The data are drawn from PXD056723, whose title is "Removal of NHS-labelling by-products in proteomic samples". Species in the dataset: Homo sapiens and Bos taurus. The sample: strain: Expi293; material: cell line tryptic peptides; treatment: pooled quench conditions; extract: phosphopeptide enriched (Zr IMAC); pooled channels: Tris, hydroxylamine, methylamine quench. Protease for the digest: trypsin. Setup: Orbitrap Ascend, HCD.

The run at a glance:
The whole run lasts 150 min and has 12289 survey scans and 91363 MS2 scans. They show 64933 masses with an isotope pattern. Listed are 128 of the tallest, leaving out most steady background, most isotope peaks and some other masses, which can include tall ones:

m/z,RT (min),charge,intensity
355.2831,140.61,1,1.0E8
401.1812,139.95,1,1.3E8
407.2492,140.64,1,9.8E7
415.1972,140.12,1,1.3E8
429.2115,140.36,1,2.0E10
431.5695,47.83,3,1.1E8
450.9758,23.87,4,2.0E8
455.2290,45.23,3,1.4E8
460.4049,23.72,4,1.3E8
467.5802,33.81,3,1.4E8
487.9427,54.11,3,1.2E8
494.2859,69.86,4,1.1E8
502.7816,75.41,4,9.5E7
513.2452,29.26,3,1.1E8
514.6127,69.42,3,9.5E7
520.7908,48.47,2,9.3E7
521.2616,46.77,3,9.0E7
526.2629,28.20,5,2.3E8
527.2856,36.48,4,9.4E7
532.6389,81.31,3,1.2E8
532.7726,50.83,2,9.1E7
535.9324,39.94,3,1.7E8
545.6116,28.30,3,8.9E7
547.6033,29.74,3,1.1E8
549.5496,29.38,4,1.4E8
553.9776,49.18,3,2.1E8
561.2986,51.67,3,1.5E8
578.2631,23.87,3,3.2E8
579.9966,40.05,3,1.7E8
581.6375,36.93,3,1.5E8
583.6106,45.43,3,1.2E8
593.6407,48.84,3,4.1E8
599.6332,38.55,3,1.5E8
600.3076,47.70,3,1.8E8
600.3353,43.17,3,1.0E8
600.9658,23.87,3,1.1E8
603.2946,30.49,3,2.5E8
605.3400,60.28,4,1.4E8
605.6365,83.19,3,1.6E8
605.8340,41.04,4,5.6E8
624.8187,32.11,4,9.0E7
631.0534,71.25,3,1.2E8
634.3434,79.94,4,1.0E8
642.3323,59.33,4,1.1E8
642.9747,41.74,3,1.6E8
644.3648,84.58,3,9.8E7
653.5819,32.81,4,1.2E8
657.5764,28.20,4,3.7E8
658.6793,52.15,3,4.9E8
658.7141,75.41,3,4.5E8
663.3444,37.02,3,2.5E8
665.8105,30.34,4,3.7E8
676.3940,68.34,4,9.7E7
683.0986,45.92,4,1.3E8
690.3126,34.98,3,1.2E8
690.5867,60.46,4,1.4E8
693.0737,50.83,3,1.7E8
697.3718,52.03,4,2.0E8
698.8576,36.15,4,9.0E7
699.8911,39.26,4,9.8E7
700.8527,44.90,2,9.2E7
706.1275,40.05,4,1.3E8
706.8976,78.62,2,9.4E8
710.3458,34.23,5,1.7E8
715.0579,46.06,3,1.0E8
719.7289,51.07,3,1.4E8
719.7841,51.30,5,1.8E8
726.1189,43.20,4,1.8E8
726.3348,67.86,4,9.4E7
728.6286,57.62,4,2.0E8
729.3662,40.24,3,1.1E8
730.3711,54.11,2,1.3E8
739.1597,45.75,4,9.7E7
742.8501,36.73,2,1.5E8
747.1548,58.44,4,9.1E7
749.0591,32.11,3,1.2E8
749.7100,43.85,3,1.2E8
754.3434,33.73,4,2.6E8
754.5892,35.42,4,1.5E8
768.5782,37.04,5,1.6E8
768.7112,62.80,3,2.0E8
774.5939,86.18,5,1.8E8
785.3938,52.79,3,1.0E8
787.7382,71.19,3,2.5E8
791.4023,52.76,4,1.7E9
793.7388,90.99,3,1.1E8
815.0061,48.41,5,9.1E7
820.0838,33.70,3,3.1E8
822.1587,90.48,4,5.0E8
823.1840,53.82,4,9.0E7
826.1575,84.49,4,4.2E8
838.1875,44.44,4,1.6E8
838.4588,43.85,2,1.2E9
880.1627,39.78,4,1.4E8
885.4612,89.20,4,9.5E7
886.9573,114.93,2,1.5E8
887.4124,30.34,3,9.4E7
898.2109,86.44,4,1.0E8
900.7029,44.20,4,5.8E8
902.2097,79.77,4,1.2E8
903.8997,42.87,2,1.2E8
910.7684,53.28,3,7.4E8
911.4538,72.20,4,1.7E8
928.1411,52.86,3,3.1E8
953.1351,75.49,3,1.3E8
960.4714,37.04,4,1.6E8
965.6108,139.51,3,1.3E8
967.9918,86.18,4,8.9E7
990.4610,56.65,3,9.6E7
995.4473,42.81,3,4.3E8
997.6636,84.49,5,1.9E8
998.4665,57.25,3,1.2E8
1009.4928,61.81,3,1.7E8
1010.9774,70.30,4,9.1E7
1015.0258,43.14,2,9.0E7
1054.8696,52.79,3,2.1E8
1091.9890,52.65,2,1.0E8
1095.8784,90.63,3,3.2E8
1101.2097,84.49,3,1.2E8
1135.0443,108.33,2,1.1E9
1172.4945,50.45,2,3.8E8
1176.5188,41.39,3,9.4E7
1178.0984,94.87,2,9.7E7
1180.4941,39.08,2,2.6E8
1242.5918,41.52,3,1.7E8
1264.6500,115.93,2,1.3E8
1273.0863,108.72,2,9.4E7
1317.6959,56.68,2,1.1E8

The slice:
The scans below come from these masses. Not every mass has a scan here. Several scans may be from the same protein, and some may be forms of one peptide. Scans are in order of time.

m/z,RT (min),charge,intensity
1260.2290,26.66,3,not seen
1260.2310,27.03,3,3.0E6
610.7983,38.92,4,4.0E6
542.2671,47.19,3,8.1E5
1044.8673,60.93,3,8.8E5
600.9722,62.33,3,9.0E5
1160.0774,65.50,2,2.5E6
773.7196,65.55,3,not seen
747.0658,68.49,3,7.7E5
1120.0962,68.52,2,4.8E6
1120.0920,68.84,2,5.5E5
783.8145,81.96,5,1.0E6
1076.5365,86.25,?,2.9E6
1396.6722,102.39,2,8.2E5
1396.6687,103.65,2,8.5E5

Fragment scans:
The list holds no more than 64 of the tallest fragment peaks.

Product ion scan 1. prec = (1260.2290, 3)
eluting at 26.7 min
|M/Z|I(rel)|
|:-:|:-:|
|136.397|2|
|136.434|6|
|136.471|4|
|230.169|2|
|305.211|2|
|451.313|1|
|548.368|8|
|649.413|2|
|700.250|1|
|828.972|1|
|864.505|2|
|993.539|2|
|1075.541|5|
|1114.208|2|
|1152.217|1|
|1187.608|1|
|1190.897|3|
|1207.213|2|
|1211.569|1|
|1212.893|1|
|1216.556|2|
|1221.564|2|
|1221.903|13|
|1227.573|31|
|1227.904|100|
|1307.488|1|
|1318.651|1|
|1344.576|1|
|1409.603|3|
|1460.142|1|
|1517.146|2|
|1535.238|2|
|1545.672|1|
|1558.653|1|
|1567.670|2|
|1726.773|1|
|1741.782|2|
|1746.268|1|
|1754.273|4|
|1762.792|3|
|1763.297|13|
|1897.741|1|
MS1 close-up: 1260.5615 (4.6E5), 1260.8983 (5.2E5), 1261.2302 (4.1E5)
Peaks accounted for: 451.313 y(1) | 548.368 y(2) | 649.413 y(3) | 864.505 y(5) | 993.539 y(6) | 1187.608 y(16)^2 | 1152.217 y(27)^3 | 700.250 b(6)-H3PO4 | 1307.488 b(13)-H3PO4 | 1344.576 b(23)-H3PO4^2 | 1227.573 parent-H3PO4^3 | 305.211 tag ion | 1227.904 parent-H3PO4^3 isotope
Sequence: (ac)-S(ph)DDDSRASTSSSSSSSSNQQTEK(tmtpro)ETNTPK(tmtpro)
Confidence in the match: 0.20
Also possible: (ac)-SDDDS(ph)RASTSSSSSSSSNQQTEK(tmtpro)ETNTPK(tmtpro) (prob. 0.15); (ac)-SDDDSRAS(ph)TSSSSSSSSNQQTEK(tmtpro)ETNTPK(tmtpro) (prob. 0.10); (ac)-SDDDSRASTSS(ph)SSSSSSNQQTEK(tmtpro)ETNTPK(tmtpro) (prob. 0.10)

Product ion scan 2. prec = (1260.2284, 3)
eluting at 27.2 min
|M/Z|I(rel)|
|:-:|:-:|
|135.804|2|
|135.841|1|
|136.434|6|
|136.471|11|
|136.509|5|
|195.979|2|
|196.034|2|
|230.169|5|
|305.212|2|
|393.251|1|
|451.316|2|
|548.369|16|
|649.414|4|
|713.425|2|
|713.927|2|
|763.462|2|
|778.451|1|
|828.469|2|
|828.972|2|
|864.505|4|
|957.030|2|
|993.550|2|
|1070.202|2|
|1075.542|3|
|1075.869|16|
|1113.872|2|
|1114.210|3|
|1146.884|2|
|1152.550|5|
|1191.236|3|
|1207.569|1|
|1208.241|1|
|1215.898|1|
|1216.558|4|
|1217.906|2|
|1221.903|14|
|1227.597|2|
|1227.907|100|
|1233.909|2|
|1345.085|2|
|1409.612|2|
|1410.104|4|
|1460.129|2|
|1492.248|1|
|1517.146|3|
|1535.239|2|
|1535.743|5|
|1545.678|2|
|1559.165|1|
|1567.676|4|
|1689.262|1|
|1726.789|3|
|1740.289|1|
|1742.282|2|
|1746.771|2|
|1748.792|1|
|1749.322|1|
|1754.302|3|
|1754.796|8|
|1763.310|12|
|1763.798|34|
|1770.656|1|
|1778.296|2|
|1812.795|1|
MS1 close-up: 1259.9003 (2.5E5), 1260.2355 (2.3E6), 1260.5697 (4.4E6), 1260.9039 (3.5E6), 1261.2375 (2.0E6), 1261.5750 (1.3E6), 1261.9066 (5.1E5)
Peaks accounted for: 451.316 y(1) | 548.369 y(2) | 649.414 y(3) | 763.462 y(4) | 864.505 y(5) | 993.550 y(6) | 713.425 y(7)^2 | 828.469 y(9)^2 | 1227.597 y(16)^2 | 305.212 tag ion | 713.927 y(7)^2 isotope | 828.972 y(9)^2 isotope
Sequence: (ac)-SDDDSRASTSSSSS(ph)SSSNQQTEK(tmtpro)ETNTPK(tmtpro)
Confidence in the match: 0.15
Also possible: (ac)-SDDDSRASTSSSSSS(ph)SSNQQTEK(tmtpro)ETNTPK(tmtpro) (prob. 0.15); (ac)-SDDDSRASTSSSSSSS(ph)SNQQTEK(tmtpro)ETNTPK(tmtpro) (prob. 0.10); (ac)-SDDDSRASTSSSSSSSS(ph)NQQTEK(tmtpro)ETNTPK(tmtpro) (prob. 0.10)

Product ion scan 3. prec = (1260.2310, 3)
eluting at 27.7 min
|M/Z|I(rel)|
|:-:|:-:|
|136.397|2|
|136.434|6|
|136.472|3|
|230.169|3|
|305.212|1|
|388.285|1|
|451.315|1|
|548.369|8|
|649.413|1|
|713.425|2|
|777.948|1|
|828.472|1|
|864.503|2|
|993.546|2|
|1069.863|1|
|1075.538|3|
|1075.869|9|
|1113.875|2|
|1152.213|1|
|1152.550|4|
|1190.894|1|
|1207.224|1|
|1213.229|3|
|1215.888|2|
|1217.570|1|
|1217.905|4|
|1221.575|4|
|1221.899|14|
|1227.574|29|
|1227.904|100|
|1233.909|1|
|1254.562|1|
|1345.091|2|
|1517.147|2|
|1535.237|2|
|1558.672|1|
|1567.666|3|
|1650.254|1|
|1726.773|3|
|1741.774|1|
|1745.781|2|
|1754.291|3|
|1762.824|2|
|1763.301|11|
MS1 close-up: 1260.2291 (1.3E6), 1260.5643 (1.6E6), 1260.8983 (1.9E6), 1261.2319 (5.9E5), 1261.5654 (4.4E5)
Peaks accounted for: 451.315 y(1) | 548.369 y(2) | 649.413 y(3) | 864.503 y(5) | 993.546 y(6) | 713.425 y(7)^2 | 777.948 y(8)^2 | 828.472 y(9)^2 | 1113.875 y(26)^3 | 1152.213 y(27)^3 | 1227.574 parent-H3PO4^3 | 1254.562 parent-NH3^3 | 305.212 tag ion | 1152.550 y(27)^3 isotope | 1227.904 parent-H3PO4^3 isotope
Sequence: (ac)-S(ph)DDDSRASTSSSSSSSSNQQTEK(tmtpro)ETNTPK(tmtpro)
Confidence in the match: 0.10
Also possible: (ac)-SDDDSRAS(ph)TSSSSSSSSNQQTEK(tmtpro)ETNTPK(tmtpro) (prob. 0.10); (ac)-SDDDS(ph)RASTSSSSSSSSNQQTEK(tmtpro)ETNTPK(tmtpro) (prob. 0.05); (ac)-SDDDSRASTSS(ph)SSSSSSNQQTEK(tmtpro)ETNTPK(tmtpro) (prob. 0.05)

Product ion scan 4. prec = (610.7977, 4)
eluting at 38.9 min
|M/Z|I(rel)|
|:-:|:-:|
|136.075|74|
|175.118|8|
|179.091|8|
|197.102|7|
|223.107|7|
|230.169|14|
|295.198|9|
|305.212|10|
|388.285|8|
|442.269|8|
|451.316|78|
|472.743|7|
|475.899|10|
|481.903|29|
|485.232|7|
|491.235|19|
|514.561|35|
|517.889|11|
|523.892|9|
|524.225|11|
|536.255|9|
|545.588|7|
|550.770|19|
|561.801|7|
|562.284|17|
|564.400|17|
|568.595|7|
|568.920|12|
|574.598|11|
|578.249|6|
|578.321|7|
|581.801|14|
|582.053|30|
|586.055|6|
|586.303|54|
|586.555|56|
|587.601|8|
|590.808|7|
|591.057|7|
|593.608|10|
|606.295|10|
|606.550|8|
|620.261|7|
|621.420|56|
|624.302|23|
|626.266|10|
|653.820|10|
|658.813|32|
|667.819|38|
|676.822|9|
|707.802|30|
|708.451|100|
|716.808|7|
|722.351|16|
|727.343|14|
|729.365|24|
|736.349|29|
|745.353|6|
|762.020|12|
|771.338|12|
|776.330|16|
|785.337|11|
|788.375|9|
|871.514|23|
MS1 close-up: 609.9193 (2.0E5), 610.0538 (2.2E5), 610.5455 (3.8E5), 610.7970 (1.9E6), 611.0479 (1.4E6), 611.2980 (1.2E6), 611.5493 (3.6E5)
Peaks accounted for: 451.316 y(1) | 564.400 y(2) | 621.420 y(3) | 708.451 y(4) | 871.514 y(5) | 442.269 b(1) | 788.375 b(5) | 472.743 b(6)^2 | 716.808 b(10)^2 | 785.337 b(11)^2 | 523.892 b(11)^3 | 578.249 b(12)^3 | 626.266 b(14)^3 | 550.770 b(8)-H3PO4^2 | 624.302 b(9)-H3PO4^2 | 667.819 b(10)-H3PO4^2 | 707.802 b(10)-H2O^2 | 736.349 b(11)-H3PO4^2 | 776.330 b(11)-H2O^2 | 586.303 parent-H3PO4^4 | 606.295 parent-H2O^4 | 136.075 imm(Y) | 305.212 tag ion | 524.225 b(11)^3 isotope | 586.555 parent-H3PO4^4 isotope | 606.550 parent-H2O^4 isotope
Sequence: (tmtpro)-HSGSDRSS(ph)FSHYSGLK(tmtpro)
Confidence in the match: 0.65
Also possible: (tmtpro)-HSGSDRS(ph)SFSHYSGLK(tmtpro) (prob. 0.30)

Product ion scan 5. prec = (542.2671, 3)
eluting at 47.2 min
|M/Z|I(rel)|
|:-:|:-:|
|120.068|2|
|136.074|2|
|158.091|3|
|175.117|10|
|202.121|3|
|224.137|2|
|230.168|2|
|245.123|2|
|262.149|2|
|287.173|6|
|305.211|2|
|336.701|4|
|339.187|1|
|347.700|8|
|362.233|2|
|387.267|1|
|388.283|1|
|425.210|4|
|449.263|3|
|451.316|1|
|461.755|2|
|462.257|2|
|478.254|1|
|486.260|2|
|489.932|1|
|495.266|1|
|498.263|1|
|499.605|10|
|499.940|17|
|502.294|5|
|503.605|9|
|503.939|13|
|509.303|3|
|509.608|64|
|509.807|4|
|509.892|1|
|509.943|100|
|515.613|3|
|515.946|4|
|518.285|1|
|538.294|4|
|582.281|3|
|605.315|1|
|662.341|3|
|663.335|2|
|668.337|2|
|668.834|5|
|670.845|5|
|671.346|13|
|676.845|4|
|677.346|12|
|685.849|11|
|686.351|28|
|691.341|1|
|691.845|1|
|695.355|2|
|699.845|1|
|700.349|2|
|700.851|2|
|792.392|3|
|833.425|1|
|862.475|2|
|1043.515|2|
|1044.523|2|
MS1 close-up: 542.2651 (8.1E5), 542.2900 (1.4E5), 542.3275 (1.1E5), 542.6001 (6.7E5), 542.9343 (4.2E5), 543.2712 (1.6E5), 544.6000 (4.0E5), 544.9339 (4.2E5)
Peaks accounted for: 175.117 y(1) | 262.149 y(2) | 425.210 y(3) | 538.294 y(4) | 347.700 y(5)^2 | 461.755 y(7)^2 | 362.233 b(1) | 449.263 b(2) | 158.091 y(1)-NH3 | 245.123 y(2)-NH3 | 339.187 y(5)-NH3^2 | 792.392 y(6)-NH3 | 518.285 b(3)-H3PO4 | 605.315 b(4)-H3PO4 | 833.425 b(6)-H3PO4 | 495.266 b(7)-H3PO4^2 | 509.608 parent-H3PO4^3 | 136.074 imm(Y) | 305.211 tag ion | 462.257 y(7)^2 isotope | 509.943 parent-H3PO4^3 isotope
Sequence: (tmtpro)-GSS(ph)SLDRLYSR
Confidence in the match: 0.55
Also possible: (tmtpro)-GSSS(ph)LDRLYSR (prob. 0.40)

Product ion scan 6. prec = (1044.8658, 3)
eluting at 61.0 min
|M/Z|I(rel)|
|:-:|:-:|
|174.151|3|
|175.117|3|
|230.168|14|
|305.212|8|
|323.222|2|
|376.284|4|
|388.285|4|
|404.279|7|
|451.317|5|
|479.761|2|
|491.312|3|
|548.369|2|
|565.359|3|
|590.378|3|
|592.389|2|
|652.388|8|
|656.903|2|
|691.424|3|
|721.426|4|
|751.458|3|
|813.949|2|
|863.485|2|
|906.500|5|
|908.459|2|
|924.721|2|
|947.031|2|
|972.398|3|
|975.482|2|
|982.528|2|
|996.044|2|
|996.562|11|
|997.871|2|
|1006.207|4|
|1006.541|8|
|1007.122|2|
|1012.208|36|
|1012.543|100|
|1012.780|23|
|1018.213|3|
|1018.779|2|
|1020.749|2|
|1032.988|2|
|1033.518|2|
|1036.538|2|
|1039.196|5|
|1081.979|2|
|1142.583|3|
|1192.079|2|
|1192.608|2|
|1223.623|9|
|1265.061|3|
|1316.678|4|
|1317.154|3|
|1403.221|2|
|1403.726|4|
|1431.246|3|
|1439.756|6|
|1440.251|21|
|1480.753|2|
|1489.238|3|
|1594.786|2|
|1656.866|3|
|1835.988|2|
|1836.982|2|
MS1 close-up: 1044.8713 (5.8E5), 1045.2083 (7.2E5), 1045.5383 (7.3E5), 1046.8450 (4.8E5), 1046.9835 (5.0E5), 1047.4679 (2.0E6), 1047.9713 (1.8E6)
Peaks accounted for: 451.317 y(1) | 565.359 y(3) | 652.388 y(4) | 751.458 y(5) | 592.389 y(6)^2 | 656.903 y(7)^2 | 721.426 y(8)^2 | 404.279 b(1) | 491.312 b(2) | 590.378 b(3) | 691.424 b(4) | 1223.623 b(9) | 906.500 y(12)-H3PO4^2 | 1142.583 b(16)-H3PO4^2 | 376.284 a(1) | 1012.208 parent-H3PO4^3 | 1039.196 parent-NH3^3 | 305.212 tag ion | 1012.543 parent-H3PO4^3 isotope
Sequence: (tmtpro)-VSVTTNTTDSVS(ph)DEEK(tmtpro)VSGGK(tmtpro)
Confidence in the match: 0.50
Also possible: (tmtpro)-VSVTTNTTDS(ph)VSDEEK(tmtpro)VSGGK(tmtpro) (prob. 0.40)

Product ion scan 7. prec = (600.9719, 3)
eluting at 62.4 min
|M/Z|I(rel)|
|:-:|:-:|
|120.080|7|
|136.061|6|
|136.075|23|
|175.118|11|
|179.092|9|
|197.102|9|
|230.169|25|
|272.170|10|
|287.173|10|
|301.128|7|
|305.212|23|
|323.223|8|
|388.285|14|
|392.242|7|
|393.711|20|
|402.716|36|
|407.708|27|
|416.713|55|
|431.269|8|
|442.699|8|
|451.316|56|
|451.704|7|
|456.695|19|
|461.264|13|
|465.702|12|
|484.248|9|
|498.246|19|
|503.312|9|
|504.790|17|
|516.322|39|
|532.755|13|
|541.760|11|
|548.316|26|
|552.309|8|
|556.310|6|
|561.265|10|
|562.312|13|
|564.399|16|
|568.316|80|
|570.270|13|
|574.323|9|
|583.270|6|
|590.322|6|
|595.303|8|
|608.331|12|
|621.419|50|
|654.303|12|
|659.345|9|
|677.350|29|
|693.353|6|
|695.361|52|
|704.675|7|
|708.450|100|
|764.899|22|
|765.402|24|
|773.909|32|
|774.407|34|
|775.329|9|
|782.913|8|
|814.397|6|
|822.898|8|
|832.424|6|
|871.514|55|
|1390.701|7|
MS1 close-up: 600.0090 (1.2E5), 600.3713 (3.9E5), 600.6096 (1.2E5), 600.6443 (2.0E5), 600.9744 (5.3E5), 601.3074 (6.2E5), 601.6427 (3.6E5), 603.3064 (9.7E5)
Peaks accounted for: 451.316 y(1) | 564.399 y(2) | 621.419 y(3) | 708.450 y(4) | 871.514 y(5) | 504.790 y(6)^2 | 392.242 b(1) | 465.702 b(5)^2 | 461.264 b(2)-H3PO4 | 608.331 b(3)-H3PO4 | 695.361 b(4)-H3PO4 | 775.329 b(4)-H2O | 832.424 b(5)-H3PO4 | 416.713 b(5)-H3PO4^2 | 456.695 b(5)-H2O^2 | 498.246 b(6)-H3PO4^2 | 541.760 b(7)-H3PO4^2 | 570.270 b(8)-H3PO4^2 | 568.316 parent-H3PO4^3 | 595.303 parent-NH3^3 | 301.128 internal-HY | 120.080 imm(F) | 136.075 imm(Y) | 305.212 tag ion
Sequence: (tmtpro)-SS(ph)FSHYSGLK(tmtpro)
Confidence in the match: 0.95

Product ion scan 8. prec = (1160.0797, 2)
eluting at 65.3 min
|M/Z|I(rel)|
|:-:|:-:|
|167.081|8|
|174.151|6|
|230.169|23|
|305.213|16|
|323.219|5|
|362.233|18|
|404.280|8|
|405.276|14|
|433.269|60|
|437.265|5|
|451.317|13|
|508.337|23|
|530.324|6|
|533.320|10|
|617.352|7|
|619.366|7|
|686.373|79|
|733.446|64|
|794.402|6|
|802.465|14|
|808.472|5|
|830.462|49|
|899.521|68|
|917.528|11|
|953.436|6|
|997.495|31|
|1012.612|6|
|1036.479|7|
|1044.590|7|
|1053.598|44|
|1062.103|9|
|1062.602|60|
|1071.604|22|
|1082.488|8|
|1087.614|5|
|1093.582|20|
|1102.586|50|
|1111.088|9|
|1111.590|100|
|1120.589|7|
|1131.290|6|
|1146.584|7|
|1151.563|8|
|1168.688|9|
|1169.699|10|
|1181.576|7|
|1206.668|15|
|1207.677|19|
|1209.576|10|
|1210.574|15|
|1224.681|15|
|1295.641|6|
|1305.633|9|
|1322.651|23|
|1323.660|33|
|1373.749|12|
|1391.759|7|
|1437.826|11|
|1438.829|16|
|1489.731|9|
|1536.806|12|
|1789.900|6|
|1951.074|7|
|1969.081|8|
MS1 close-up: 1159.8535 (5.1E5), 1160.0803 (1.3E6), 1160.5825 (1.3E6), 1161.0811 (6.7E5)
Peaks accounted for: 451.317 y(1) | 508.337 y(2) | 733.446 y(4) | 997.495 y(6) | 362.233 b(1) | 433.269 b(2) | 530.324 b(3) | 617.352 b(4) | 1209.576 b(10) | 1322.651 b(11) | 619.366 y(3)-NH3 | 802.465 y(5)-H3PO4 | 899.521 y(6)-H3PO4 | 1168.688 y(9)-H3PO4 | 1437.826 y(12)-H3PO4 | 686.373 b(5)-H3PO4 | 1111.590 b(10)-H3PO4 | 1224.681 b(11)-H3PO4 | 405.276 a(2) | 1181.576 a(10) | 1111.088 parent-H3PO4^2 | 1151.563 parent-NH3^2 | 305.213 tag ion | 1169.699 y(9)-H3PO4 isotope | 1323.660 b(11) isotope | 1438.829 y(12)-H3PO4 isotope
Sequence: (tmtpro)-GAPSS(ph)PATGVLPS(ph)PQGK(tmtpro)
Confidence in the match: 0.98

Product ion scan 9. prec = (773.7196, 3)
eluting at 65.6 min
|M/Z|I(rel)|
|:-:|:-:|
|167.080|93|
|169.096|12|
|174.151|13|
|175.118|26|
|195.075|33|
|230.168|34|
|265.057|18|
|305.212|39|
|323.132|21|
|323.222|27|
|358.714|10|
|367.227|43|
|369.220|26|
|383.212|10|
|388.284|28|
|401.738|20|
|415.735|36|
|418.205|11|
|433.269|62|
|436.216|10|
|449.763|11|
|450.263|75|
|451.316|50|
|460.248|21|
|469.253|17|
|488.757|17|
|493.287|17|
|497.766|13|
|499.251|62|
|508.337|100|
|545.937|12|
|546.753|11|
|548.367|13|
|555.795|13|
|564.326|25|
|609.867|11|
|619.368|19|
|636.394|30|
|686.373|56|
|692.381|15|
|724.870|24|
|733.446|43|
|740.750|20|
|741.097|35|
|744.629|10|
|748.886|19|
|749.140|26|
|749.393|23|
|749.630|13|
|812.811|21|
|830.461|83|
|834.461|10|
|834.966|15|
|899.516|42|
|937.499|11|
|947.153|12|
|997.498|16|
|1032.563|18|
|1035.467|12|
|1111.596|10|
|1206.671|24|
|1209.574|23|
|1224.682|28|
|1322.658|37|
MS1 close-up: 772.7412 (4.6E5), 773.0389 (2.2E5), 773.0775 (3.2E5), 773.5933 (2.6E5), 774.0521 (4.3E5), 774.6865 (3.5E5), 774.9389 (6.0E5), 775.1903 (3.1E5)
The same neutral mass as scan 8, in a different charge state and at about the same time. Recurring here: scan 8's b(2), b(10), b(11), y(1), y(2), y(4) and y(6).
Peaks accounted for: 451.316 y(1) | 508.337 y(2) | 636.394 y(3) | 733.446 y(4) | 367.227 y(4)^2 | 997.498 y(6) | 499.251 y(6)^2 | 555.795 y(7)^2 | 433.269 b(2) | 1209.574 b(10) | 1322.658 b(11) | 619.368 y(3)-NH3 | 358.714 y(4)-NH3^2 | 401.738 y(5)-H3PO4^2 | 899.516 y(6)-H3PO4 | 450.263 y(6)-H3PO4^2 | 686.373 b(5)-H3PO4 | 1035.467 b(8)-H2O | 1111.596 b(10)-H3PO4 | 1224.682 b(11)-H3PO4 | 169.096 internal-AP | 265.057 internal-S(ph)P | 305.212 tag ion
Sequence: (tmtpro)-GAPSS(ph)PATGVLPS(ph)PQGK(tmtpro)
Confidence in the match: 0.75
Also possible: (tmtpro)-GAPS(ph)SPATGVLPS(ph)PQGK(tmtpro) (prob. 0.20)

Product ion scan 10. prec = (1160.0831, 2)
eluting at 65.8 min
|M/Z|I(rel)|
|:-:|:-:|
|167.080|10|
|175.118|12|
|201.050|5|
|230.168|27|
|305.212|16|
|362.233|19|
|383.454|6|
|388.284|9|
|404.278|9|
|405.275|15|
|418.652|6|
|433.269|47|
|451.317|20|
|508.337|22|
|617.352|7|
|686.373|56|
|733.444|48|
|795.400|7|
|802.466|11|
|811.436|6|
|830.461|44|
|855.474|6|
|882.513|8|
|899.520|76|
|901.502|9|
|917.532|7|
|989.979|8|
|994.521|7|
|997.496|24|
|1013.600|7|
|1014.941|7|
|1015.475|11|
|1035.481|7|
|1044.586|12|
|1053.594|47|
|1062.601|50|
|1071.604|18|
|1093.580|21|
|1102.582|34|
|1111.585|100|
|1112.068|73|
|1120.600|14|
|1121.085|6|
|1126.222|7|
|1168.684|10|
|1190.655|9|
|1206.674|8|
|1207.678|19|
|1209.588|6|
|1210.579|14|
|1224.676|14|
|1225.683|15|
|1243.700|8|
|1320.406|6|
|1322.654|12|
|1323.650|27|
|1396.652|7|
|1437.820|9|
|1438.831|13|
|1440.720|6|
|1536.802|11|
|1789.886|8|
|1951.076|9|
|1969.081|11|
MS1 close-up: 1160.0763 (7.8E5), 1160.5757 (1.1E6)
The same precursor as scan 8 and at about the same time. Recurring here: that scan's b(1), b(2), b(4), b(11), y(1), y(2), y(4) and y(6).
Peaks accounted for: 451.317 y(1) | 508.337 y(2) | 733.444 y(4) | 997.496 y(6) | 362.233 b(1) | 433.269 b(2) | 617.352 b(4) | 1322.654 b(11) | 802.466 y(5)-H3PO4 | 899.520 y(6)-H3PO4 | 1168.684 y(9)-H3PO4 | 1437.820 y(12)-H3PO4 | 686.373 b(5)-H3PO4 | 1035.481 b(8)-H2O | 1224.676 b(11)-H3PO4 | 405.275 a(2) | 305.212 tag ion | 1225.683 b(11)-H3PO4 isotope | 1438.831 y(12)-H3PO4 isotope
Sequence: (tmtpro)-GAPSS(ph)PATGVLPS(ph)PQGK(tmtpro)
Confidence in the match: 0.98

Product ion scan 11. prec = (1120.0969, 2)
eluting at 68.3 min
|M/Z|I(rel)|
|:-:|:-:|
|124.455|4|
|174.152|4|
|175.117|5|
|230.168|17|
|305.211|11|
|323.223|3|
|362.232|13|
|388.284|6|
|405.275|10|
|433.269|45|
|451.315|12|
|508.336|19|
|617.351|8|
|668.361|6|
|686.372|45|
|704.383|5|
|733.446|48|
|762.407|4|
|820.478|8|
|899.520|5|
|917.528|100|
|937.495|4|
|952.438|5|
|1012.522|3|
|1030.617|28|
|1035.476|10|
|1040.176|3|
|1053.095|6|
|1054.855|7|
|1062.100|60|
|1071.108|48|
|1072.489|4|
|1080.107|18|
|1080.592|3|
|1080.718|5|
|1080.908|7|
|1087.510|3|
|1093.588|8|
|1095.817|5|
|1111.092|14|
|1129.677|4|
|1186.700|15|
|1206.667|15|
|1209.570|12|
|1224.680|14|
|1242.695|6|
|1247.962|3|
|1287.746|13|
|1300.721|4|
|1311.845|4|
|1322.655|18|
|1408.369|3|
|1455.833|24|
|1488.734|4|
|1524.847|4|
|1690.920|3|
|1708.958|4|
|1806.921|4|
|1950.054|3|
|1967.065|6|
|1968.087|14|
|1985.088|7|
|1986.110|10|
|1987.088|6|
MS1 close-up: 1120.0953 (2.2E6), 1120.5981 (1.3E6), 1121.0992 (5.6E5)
Relative to scan 8, the neutral mass is about 79.97 Da lighter. Shared peaks include scan 8's b(1), b(2), b(4), b(10), b(11), y(1), y(2) and y(4). Moved by the same mass: scan 8's y(6) to 917.528.
Peaks accounted for: 451.315 y(1) | 508.336 y(2) | 733.446 y(4) | 820.478 y(5) | 917.528 y(6) | 1030.617 y(7) | 1129.677 y(8) | 1186.700 y(9) | 1287.746 y(10) | 1455.833 y(12) | 1806.921 y(15) | 362.232 b(1) | 433.269 b(2) | 617.351 b(4) | 952.438 b(7) | 1209.570 b(10) | 1322.655 b(11) | 899.520 y(6)-H2O | 1524.847 y(13)-H3PO4 | 686.372 b(5)-H3PO4 | 1035.476 b(8)-H2O | 1012.522 b(9)-H3PO4 | 1224.680 b(11)-H3PO4 | 1488.734 b(13)-H2O | 405.275 a(2) | 1071.108 parent-H3PO4^2 | 1111.092 parent-H2O^2 | 305.211 tag ion
Sequence: (tmtpro)-GAPSS(ph)PATGVLPSPQGK(tmtpro)
Confidence in the match: 0.99

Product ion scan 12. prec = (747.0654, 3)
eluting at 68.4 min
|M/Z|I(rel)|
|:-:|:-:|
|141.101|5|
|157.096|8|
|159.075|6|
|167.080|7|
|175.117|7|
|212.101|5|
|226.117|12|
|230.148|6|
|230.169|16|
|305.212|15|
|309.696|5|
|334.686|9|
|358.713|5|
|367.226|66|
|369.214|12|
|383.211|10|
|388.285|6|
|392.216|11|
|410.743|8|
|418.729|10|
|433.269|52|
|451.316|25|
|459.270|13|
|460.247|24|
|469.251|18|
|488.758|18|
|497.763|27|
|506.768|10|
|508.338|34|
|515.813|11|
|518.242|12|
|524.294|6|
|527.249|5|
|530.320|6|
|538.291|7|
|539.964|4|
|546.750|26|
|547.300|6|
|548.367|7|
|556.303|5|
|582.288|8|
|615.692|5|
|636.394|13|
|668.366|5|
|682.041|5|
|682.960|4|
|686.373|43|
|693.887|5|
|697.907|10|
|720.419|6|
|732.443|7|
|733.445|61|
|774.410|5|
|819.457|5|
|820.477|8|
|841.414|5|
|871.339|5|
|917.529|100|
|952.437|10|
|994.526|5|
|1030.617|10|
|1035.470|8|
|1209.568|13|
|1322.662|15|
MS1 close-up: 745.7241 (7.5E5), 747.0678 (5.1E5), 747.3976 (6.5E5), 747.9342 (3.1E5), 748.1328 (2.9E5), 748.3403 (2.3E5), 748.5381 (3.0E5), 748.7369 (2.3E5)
Same neutral mass as scan 11, at another charge and at about the same time. Recurring here: scan 11's b(10), b(11), y(1), y(2), y(4), y(5), y(6) and y(7).
Peaks accounted for: 451.316 y(1) | 508.338 y(2) | 636.394 y(3) | 733.445 y(4) | 367.226 y(4)^2 | 820.477 y(5) | 410.743 y(5)^2 | 917.529 y(6) | 459.270 y(6)^2 | 1030.617 y(7) | 515.813 y(7)^2 | 433.269 b(2) | 530.320 b(3) | 952.437 b(7) | 1209.568 b(10) | 1322.662 b(11) | 358.713 y(4)-NH3^2 | 686.373 b(5)-H3PO4 | 1035.470 b(8)-H2O | 157.096 internal-GV | 159.075 internal-TG | 226.117 internal-PQ | 305.212 tag ion
Sequence: (tmtpro)-GAPSS(ph)PATGVLPSPQGK(tmtpro)
Confidence in the match: 0.75
Also possible: (tmtpro)-GAPS(ph)SPATGVLPSPQGK(tmtpro) (prob. 0.25)

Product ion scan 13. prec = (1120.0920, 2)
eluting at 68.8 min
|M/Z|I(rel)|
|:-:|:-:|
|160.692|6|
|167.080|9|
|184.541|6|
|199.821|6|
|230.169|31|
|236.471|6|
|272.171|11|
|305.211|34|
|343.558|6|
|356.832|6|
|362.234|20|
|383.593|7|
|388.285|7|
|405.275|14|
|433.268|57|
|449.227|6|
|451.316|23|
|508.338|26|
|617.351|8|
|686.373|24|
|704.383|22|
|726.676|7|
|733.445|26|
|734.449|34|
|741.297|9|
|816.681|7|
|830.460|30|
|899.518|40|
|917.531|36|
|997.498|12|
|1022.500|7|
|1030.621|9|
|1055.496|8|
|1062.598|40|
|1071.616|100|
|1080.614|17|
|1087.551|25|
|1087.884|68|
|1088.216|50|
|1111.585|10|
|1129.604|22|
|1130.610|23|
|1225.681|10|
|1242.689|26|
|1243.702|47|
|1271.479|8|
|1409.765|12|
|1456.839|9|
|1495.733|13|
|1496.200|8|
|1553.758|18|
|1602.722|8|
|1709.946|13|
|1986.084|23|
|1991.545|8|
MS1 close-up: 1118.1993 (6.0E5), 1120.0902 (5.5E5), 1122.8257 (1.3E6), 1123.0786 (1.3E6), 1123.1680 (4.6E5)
The same precursor as scan 11. A modification may sit on another residue here, which would move the fragments between the two sites. Shared peaks include scan 11's b(1), b(2), b(4), y(1), y(2) and y(4).
Peaks accounted for: 451.316 y(1) | 508.338 y(2) | 733.445 y(4) | 997.498 y(6) | 362.234 b(1) | 433.268 b(2) | 617.351 b(4) | 704.383 b(5) | 1129.604 b(10) | 1242.689 b(11) | 899.518 y(6)-H3PO4 | 686.373 b(5)-H2O | 405.275 a(2) | 1111.585 parent-NH3^2 | 305.211 tag ion | 1130.610 b(10) isotope
Sequence: (tmtpro)-GAPSSPATGVLPS(ph)PQGK(tmtpro)
Confidence in the match: 0.98

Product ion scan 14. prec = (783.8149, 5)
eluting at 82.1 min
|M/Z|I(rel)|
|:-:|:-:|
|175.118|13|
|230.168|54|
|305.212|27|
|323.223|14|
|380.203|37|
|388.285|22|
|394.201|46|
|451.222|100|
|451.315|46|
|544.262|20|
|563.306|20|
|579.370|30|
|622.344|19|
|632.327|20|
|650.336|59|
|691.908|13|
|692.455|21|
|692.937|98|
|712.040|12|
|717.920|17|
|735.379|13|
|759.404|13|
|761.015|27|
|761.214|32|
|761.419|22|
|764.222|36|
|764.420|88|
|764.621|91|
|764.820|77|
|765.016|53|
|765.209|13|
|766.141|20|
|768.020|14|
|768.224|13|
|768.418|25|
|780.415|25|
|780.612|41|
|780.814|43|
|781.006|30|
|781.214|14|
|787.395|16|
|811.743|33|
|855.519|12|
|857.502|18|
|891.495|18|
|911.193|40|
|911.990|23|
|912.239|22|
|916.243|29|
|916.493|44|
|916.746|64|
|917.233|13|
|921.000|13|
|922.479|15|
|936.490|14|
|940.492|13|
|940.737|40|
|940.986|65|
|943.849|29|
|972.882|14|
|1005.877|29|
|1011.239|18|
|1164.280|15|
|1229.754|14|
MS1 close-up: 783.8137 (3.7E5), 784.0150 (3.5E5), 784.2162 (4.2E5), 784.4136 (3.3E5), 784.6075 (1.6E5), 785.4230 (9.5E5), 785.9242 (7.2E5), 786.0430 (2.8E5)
Peaks accounted for: 451.315 y(1) | 579.370 y(2) | 692.455 y(3) | 855.519 y(4) | 692.937 y(6)^2 | 563.306 b(4) | 650.336 b(5) | 787.395 b(6) | 394.201 b(6)^2 | 451.222 b(7)^2 | 544.262 b(8)^2 | 712.040 b(15)^3 | 632.327 b(5)-H2O | 622.344 a(5) | 759.404 a(6) | 764.222 parent-H3PO4^5 | 780.415 parent-NH3^5 | 305.212 tag ion | 764.420 parent-H3PO4^5 isotope | 764.621 parent-H3PO4^5 2nd isotope | 764.820 parent-H3PO4^5 3rd isotope | 780.612 parent-NH3^5 isotope | 780.814 parent-NH3^5 2nd isotope
Sequence: (tmtpro)-GGSGSHNWGTVK(tmtpro)DELTES(ph)PK(tmtpro)YIQK(tmtpro)
Confidence in the match: 0.70
Also possible: (tmtpro)-GGSGSHNWGT(ph)VK(tmtpro)DELTESPK(tmtpro)YIQK(tmtpro) (prob. 0.10); (tmtpro)-GGSGSHNWGTVK(tmtpro)DELT(ph)ESPK(tmtpro)YIQK(tmtpro) (prob. 0.05)

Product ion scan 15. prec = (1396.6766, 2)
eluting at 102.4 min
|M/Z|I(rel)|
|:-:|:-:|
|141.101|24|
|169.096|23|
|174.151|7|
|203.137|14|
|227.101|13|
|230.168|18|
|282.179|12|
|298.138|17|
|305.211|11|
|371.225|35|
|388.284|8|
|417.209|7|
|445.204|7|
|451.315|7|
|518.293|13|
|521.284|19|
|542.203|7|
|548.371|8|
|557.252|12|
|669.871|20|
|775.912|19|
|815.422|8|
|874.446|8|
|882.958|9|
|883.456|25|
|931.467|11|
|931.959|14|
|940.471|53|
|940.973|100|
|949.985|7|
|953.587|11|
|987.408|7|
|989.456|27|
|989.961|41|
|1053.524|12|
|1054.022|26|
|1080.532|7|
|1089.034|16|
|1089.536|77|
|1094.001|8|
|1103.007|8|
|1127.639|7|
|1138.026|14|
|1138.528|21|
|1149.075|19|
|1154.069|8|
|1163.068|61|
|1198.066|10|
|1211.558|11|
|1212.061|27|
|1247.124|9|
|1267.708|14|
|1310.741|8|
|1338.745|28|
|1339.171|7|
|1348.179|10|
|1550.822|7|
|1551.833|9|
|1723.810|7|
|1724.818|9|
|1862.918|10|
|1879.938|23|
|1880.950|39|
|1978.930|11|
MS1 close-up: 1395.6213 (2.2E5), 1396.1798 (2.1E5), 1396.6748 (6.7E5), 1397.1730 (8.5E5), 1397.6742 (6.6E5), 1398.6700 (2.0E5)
Peaks accounted for: 203.137 y(2) | 371.225 y(4) | 518.293 y(5) | 815.422 y(8) | 521.284 b(2) | 953.587 b(3) | 1127.639 b(5) | 874.446 b(11)^2 | 1862.918 b(12) | 931.959 b(12)^2 | 989.456 b(13)^2 | 1138.026 b(16)^2 | 1211.558 b(17)^2 | 1267.708 b(7)-H3PO4 | 1338.745 b(8)-H3PO4 | 1550.822 b(10)-H3PO4 | 775.912 b(10)-H3PO4^2 | 882.958 b(12)-H3PO4^2 | 1879.938 b(13)-H3PO4 | 940.471 b(13)-H3PO4^2 | 1053.524 b(15)-H3PO4^2 | 1094.001 b(15)-NH3^2 | 1089.034 b(16)-H3PO4^2 | 282.179 internal-PAL | 298.138 internal-PEA | 445.204 internal-PEAF | 542.203 internal-PDVDD | 305.211 tag ion | 940.973 b(13)-H3PO4^2 isotope | 989.961 b(13)^2 isotope | 1054.022 b(15)-H3PO4^2 isotope | 1138.528 b(16)^2 isotope | 1212.061 b(17)^2 isotope | 1551.833 b(10)-H3PO4 isotope | 1880.950 b(13)-H3PO4 isotope
Sequence: (tmtpro)-TDK(tmtpro)SSAS(ph)APDVDDPEAFPALA
Confidence in the match: 0.90
Also possible: (tmtpro)-TDK(tmtpro)SS(ph)ASAPDVDDPEAFPALA (prob. 0.05)

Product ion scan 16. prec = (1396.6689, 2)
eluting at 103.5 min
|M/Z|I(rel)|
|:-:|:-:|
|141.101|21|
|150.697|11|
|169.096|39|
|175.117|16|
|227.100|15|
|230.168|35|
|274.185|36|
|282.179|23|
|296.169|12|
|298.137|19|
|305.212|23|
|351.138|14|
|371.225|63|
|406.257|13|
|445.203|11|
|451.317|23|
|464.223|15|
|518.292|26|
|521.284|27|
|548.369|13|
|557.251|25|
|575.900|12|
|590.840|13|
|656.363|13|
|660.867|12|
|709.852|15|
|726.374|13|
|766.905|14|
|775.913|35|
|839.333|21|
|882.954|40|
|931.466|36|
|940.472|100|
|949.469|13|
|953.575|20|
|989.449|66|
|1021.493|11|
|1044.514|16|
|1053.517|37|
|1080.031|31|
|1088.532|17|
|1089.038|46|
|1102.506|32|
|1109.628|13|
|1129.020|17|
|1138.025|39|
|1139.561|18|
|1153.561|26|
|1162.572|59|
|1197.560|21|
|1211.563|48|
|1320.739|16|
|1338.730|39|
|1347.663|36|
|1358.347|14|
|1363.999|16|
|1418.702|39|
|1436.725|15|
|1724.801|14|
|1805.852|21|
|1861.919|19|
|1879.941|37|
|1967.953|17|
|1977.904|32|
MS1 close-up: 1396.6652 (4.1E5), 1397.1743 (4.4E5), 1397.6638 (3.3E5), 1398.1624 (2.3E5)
Same precursor as scan 15. A modification may sit on another residue here, which would move the fragments between the two sites. The peaks in common include that scan's b(2), b(3), b(13)^2, b(16)^2, b(17)^2, y(4) and y(5).
Peaks accounted for: 371.225 y(4) | 518.292 y(5) | 406.257 b(1) | 521.284 b(2) | 953.575 b(3) | 1436.725 b(8) | 1977.904 b(13) | 989.449 b(13)^2 | 1102.506 b(15)^2 | 1138.025 b(16)^2 | 1211.563 b(17)^2 | 1109.628 b(5)-H3PO4 | 1347.663 b(7)-H2O | 1338.730 b(8)-H3PO4 | 1418.702 b(8)-H2O | 775.913 b(10)-H3PO4^2 | 882.954 b(12)-H3PO4^2 | 1879.941 b(13)-H3PO4 | 940.472 b(13)-H3PO4^2 | 1053.517 b(15)-H3PO4^2 | 1089.038 b(16)-H3PO4^2 | 1129.020 b(16)-H2O^2 | 1162.572 b(17)-H3PO4^2 | 141.101 internal-AP-CO | 169.096 internal-AP | 227.100 internal-PE | 282.179 internal-PAL | 298.137 internal-PEA | 445.203 internal-PEAF | 305.212 tag ion
Sequence: (tmtpro)-TDK(tmtpro)SS(ph)ASAPDVDDPEAFPALA
Confidence in the match: 0.70
Also possible: (tmtpro)-TDK(tmtpro)S(ph)SASAPDVDDPEAFPALA (prob. 0.30)

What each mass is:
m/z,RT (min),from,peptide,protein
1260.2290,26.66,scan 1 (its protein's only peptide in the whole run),(ac)-S(ph)DDDSRASTSSSSSSSSNQQTEK(tmtpro)ETNTPK(tmtpro) (only a guess),"UBE2E1, if the peptide is right (rests on one peptide)"
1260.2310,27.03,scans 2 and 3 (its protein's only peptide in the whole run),(ac)-SDDDSRASTSSSSS(ph)SSSNQQTEK(tmtpro)ETNTPK(tmtpro) (only a guess),"UBE2E1, if the peptide is right (rests on one peptide)"
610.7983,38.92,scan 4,(tmtpro)-HSGSDRSS(ph)FSHYSGLK(tmtpro) (site uncertain),SERBP1
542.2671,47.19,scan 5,(tmtpro)-GSS(ph)SLDRLYSR (site uncertain),BIRC6
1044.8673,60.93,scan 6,(tmtpro)-VSVTTNTTDSVS(ph)DEEK(tmtpro)VSGGK(tmtpro) (site uncertain),BIRC6
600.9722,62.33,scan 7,(tmtpro)-SS(ph)FSHYSGLK(tmtpro),SERBP1
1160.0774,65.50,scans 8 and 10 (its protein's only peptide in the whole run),(tmtpro)-GAPSS(ph)PATGVLPS(ph)PQGK(tmtpro),NUP188 (rests on one peptide)
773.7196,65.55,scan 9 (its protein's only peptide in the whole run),(tmtpro)-GAPSS(ph)PATGVLPS(ph)PQGK(tmtpro) (site uncertain),NUP188 (rests on one peptide)
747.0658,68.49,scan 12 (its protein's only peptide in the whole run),(tmtpro)-GAPSS(ph)PATGVLPSPQGK(tmtpro) (site uncertain),NUP188 (rests on one peptide)
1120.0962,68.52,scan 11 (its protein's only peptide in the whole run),(tmtpro)-GAPSS(ph)PATGVLPSPQGK(tmtpro),NUP188 (rests on one peptide)
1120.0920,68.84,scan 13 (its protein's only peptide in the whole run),(tmtpro)-GAPSSPATGVLPS(ph)PQGK(tmtpro),NUP188 (rests on one peptide)
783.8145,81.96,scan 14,(tmtpro)-GGSGSHNWGTVK(tmtpro)DELTES(ph)PK(tmtpro)YIQK(tmtpro) (site uncertain),SERBP1
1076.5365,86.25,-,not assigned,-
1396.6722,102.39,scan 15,(tmtpro)-TDK(tmtpro)SSAS(ph)APDVDDPEAFPALA (site uncertain),SERBP1
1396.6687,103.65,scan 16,(tmtpro)-TDK(tmtpro)SS(ph)ASAPDVDDPEAFPALA (site uncertain),SERBP1

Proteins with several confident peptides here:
- Scans 4, 7, 14, 15 and 16: 4 peptides of SERPINE1 mRNA-binding protein 1 (SERBP1, Q8NC51). These scans cover residues 196-211, 217-240 and 388-408 of its 408 residues.
- Scans 5 and 6: 2 peptides of Dual E2 ubiquitin-conjugating enzyme/E3 ubiquitin-protein ligase BIRC6 (BIRC6, Q9NR09). These scans cover residues 2219-2229 and 2944-2964 of its 4857 residues.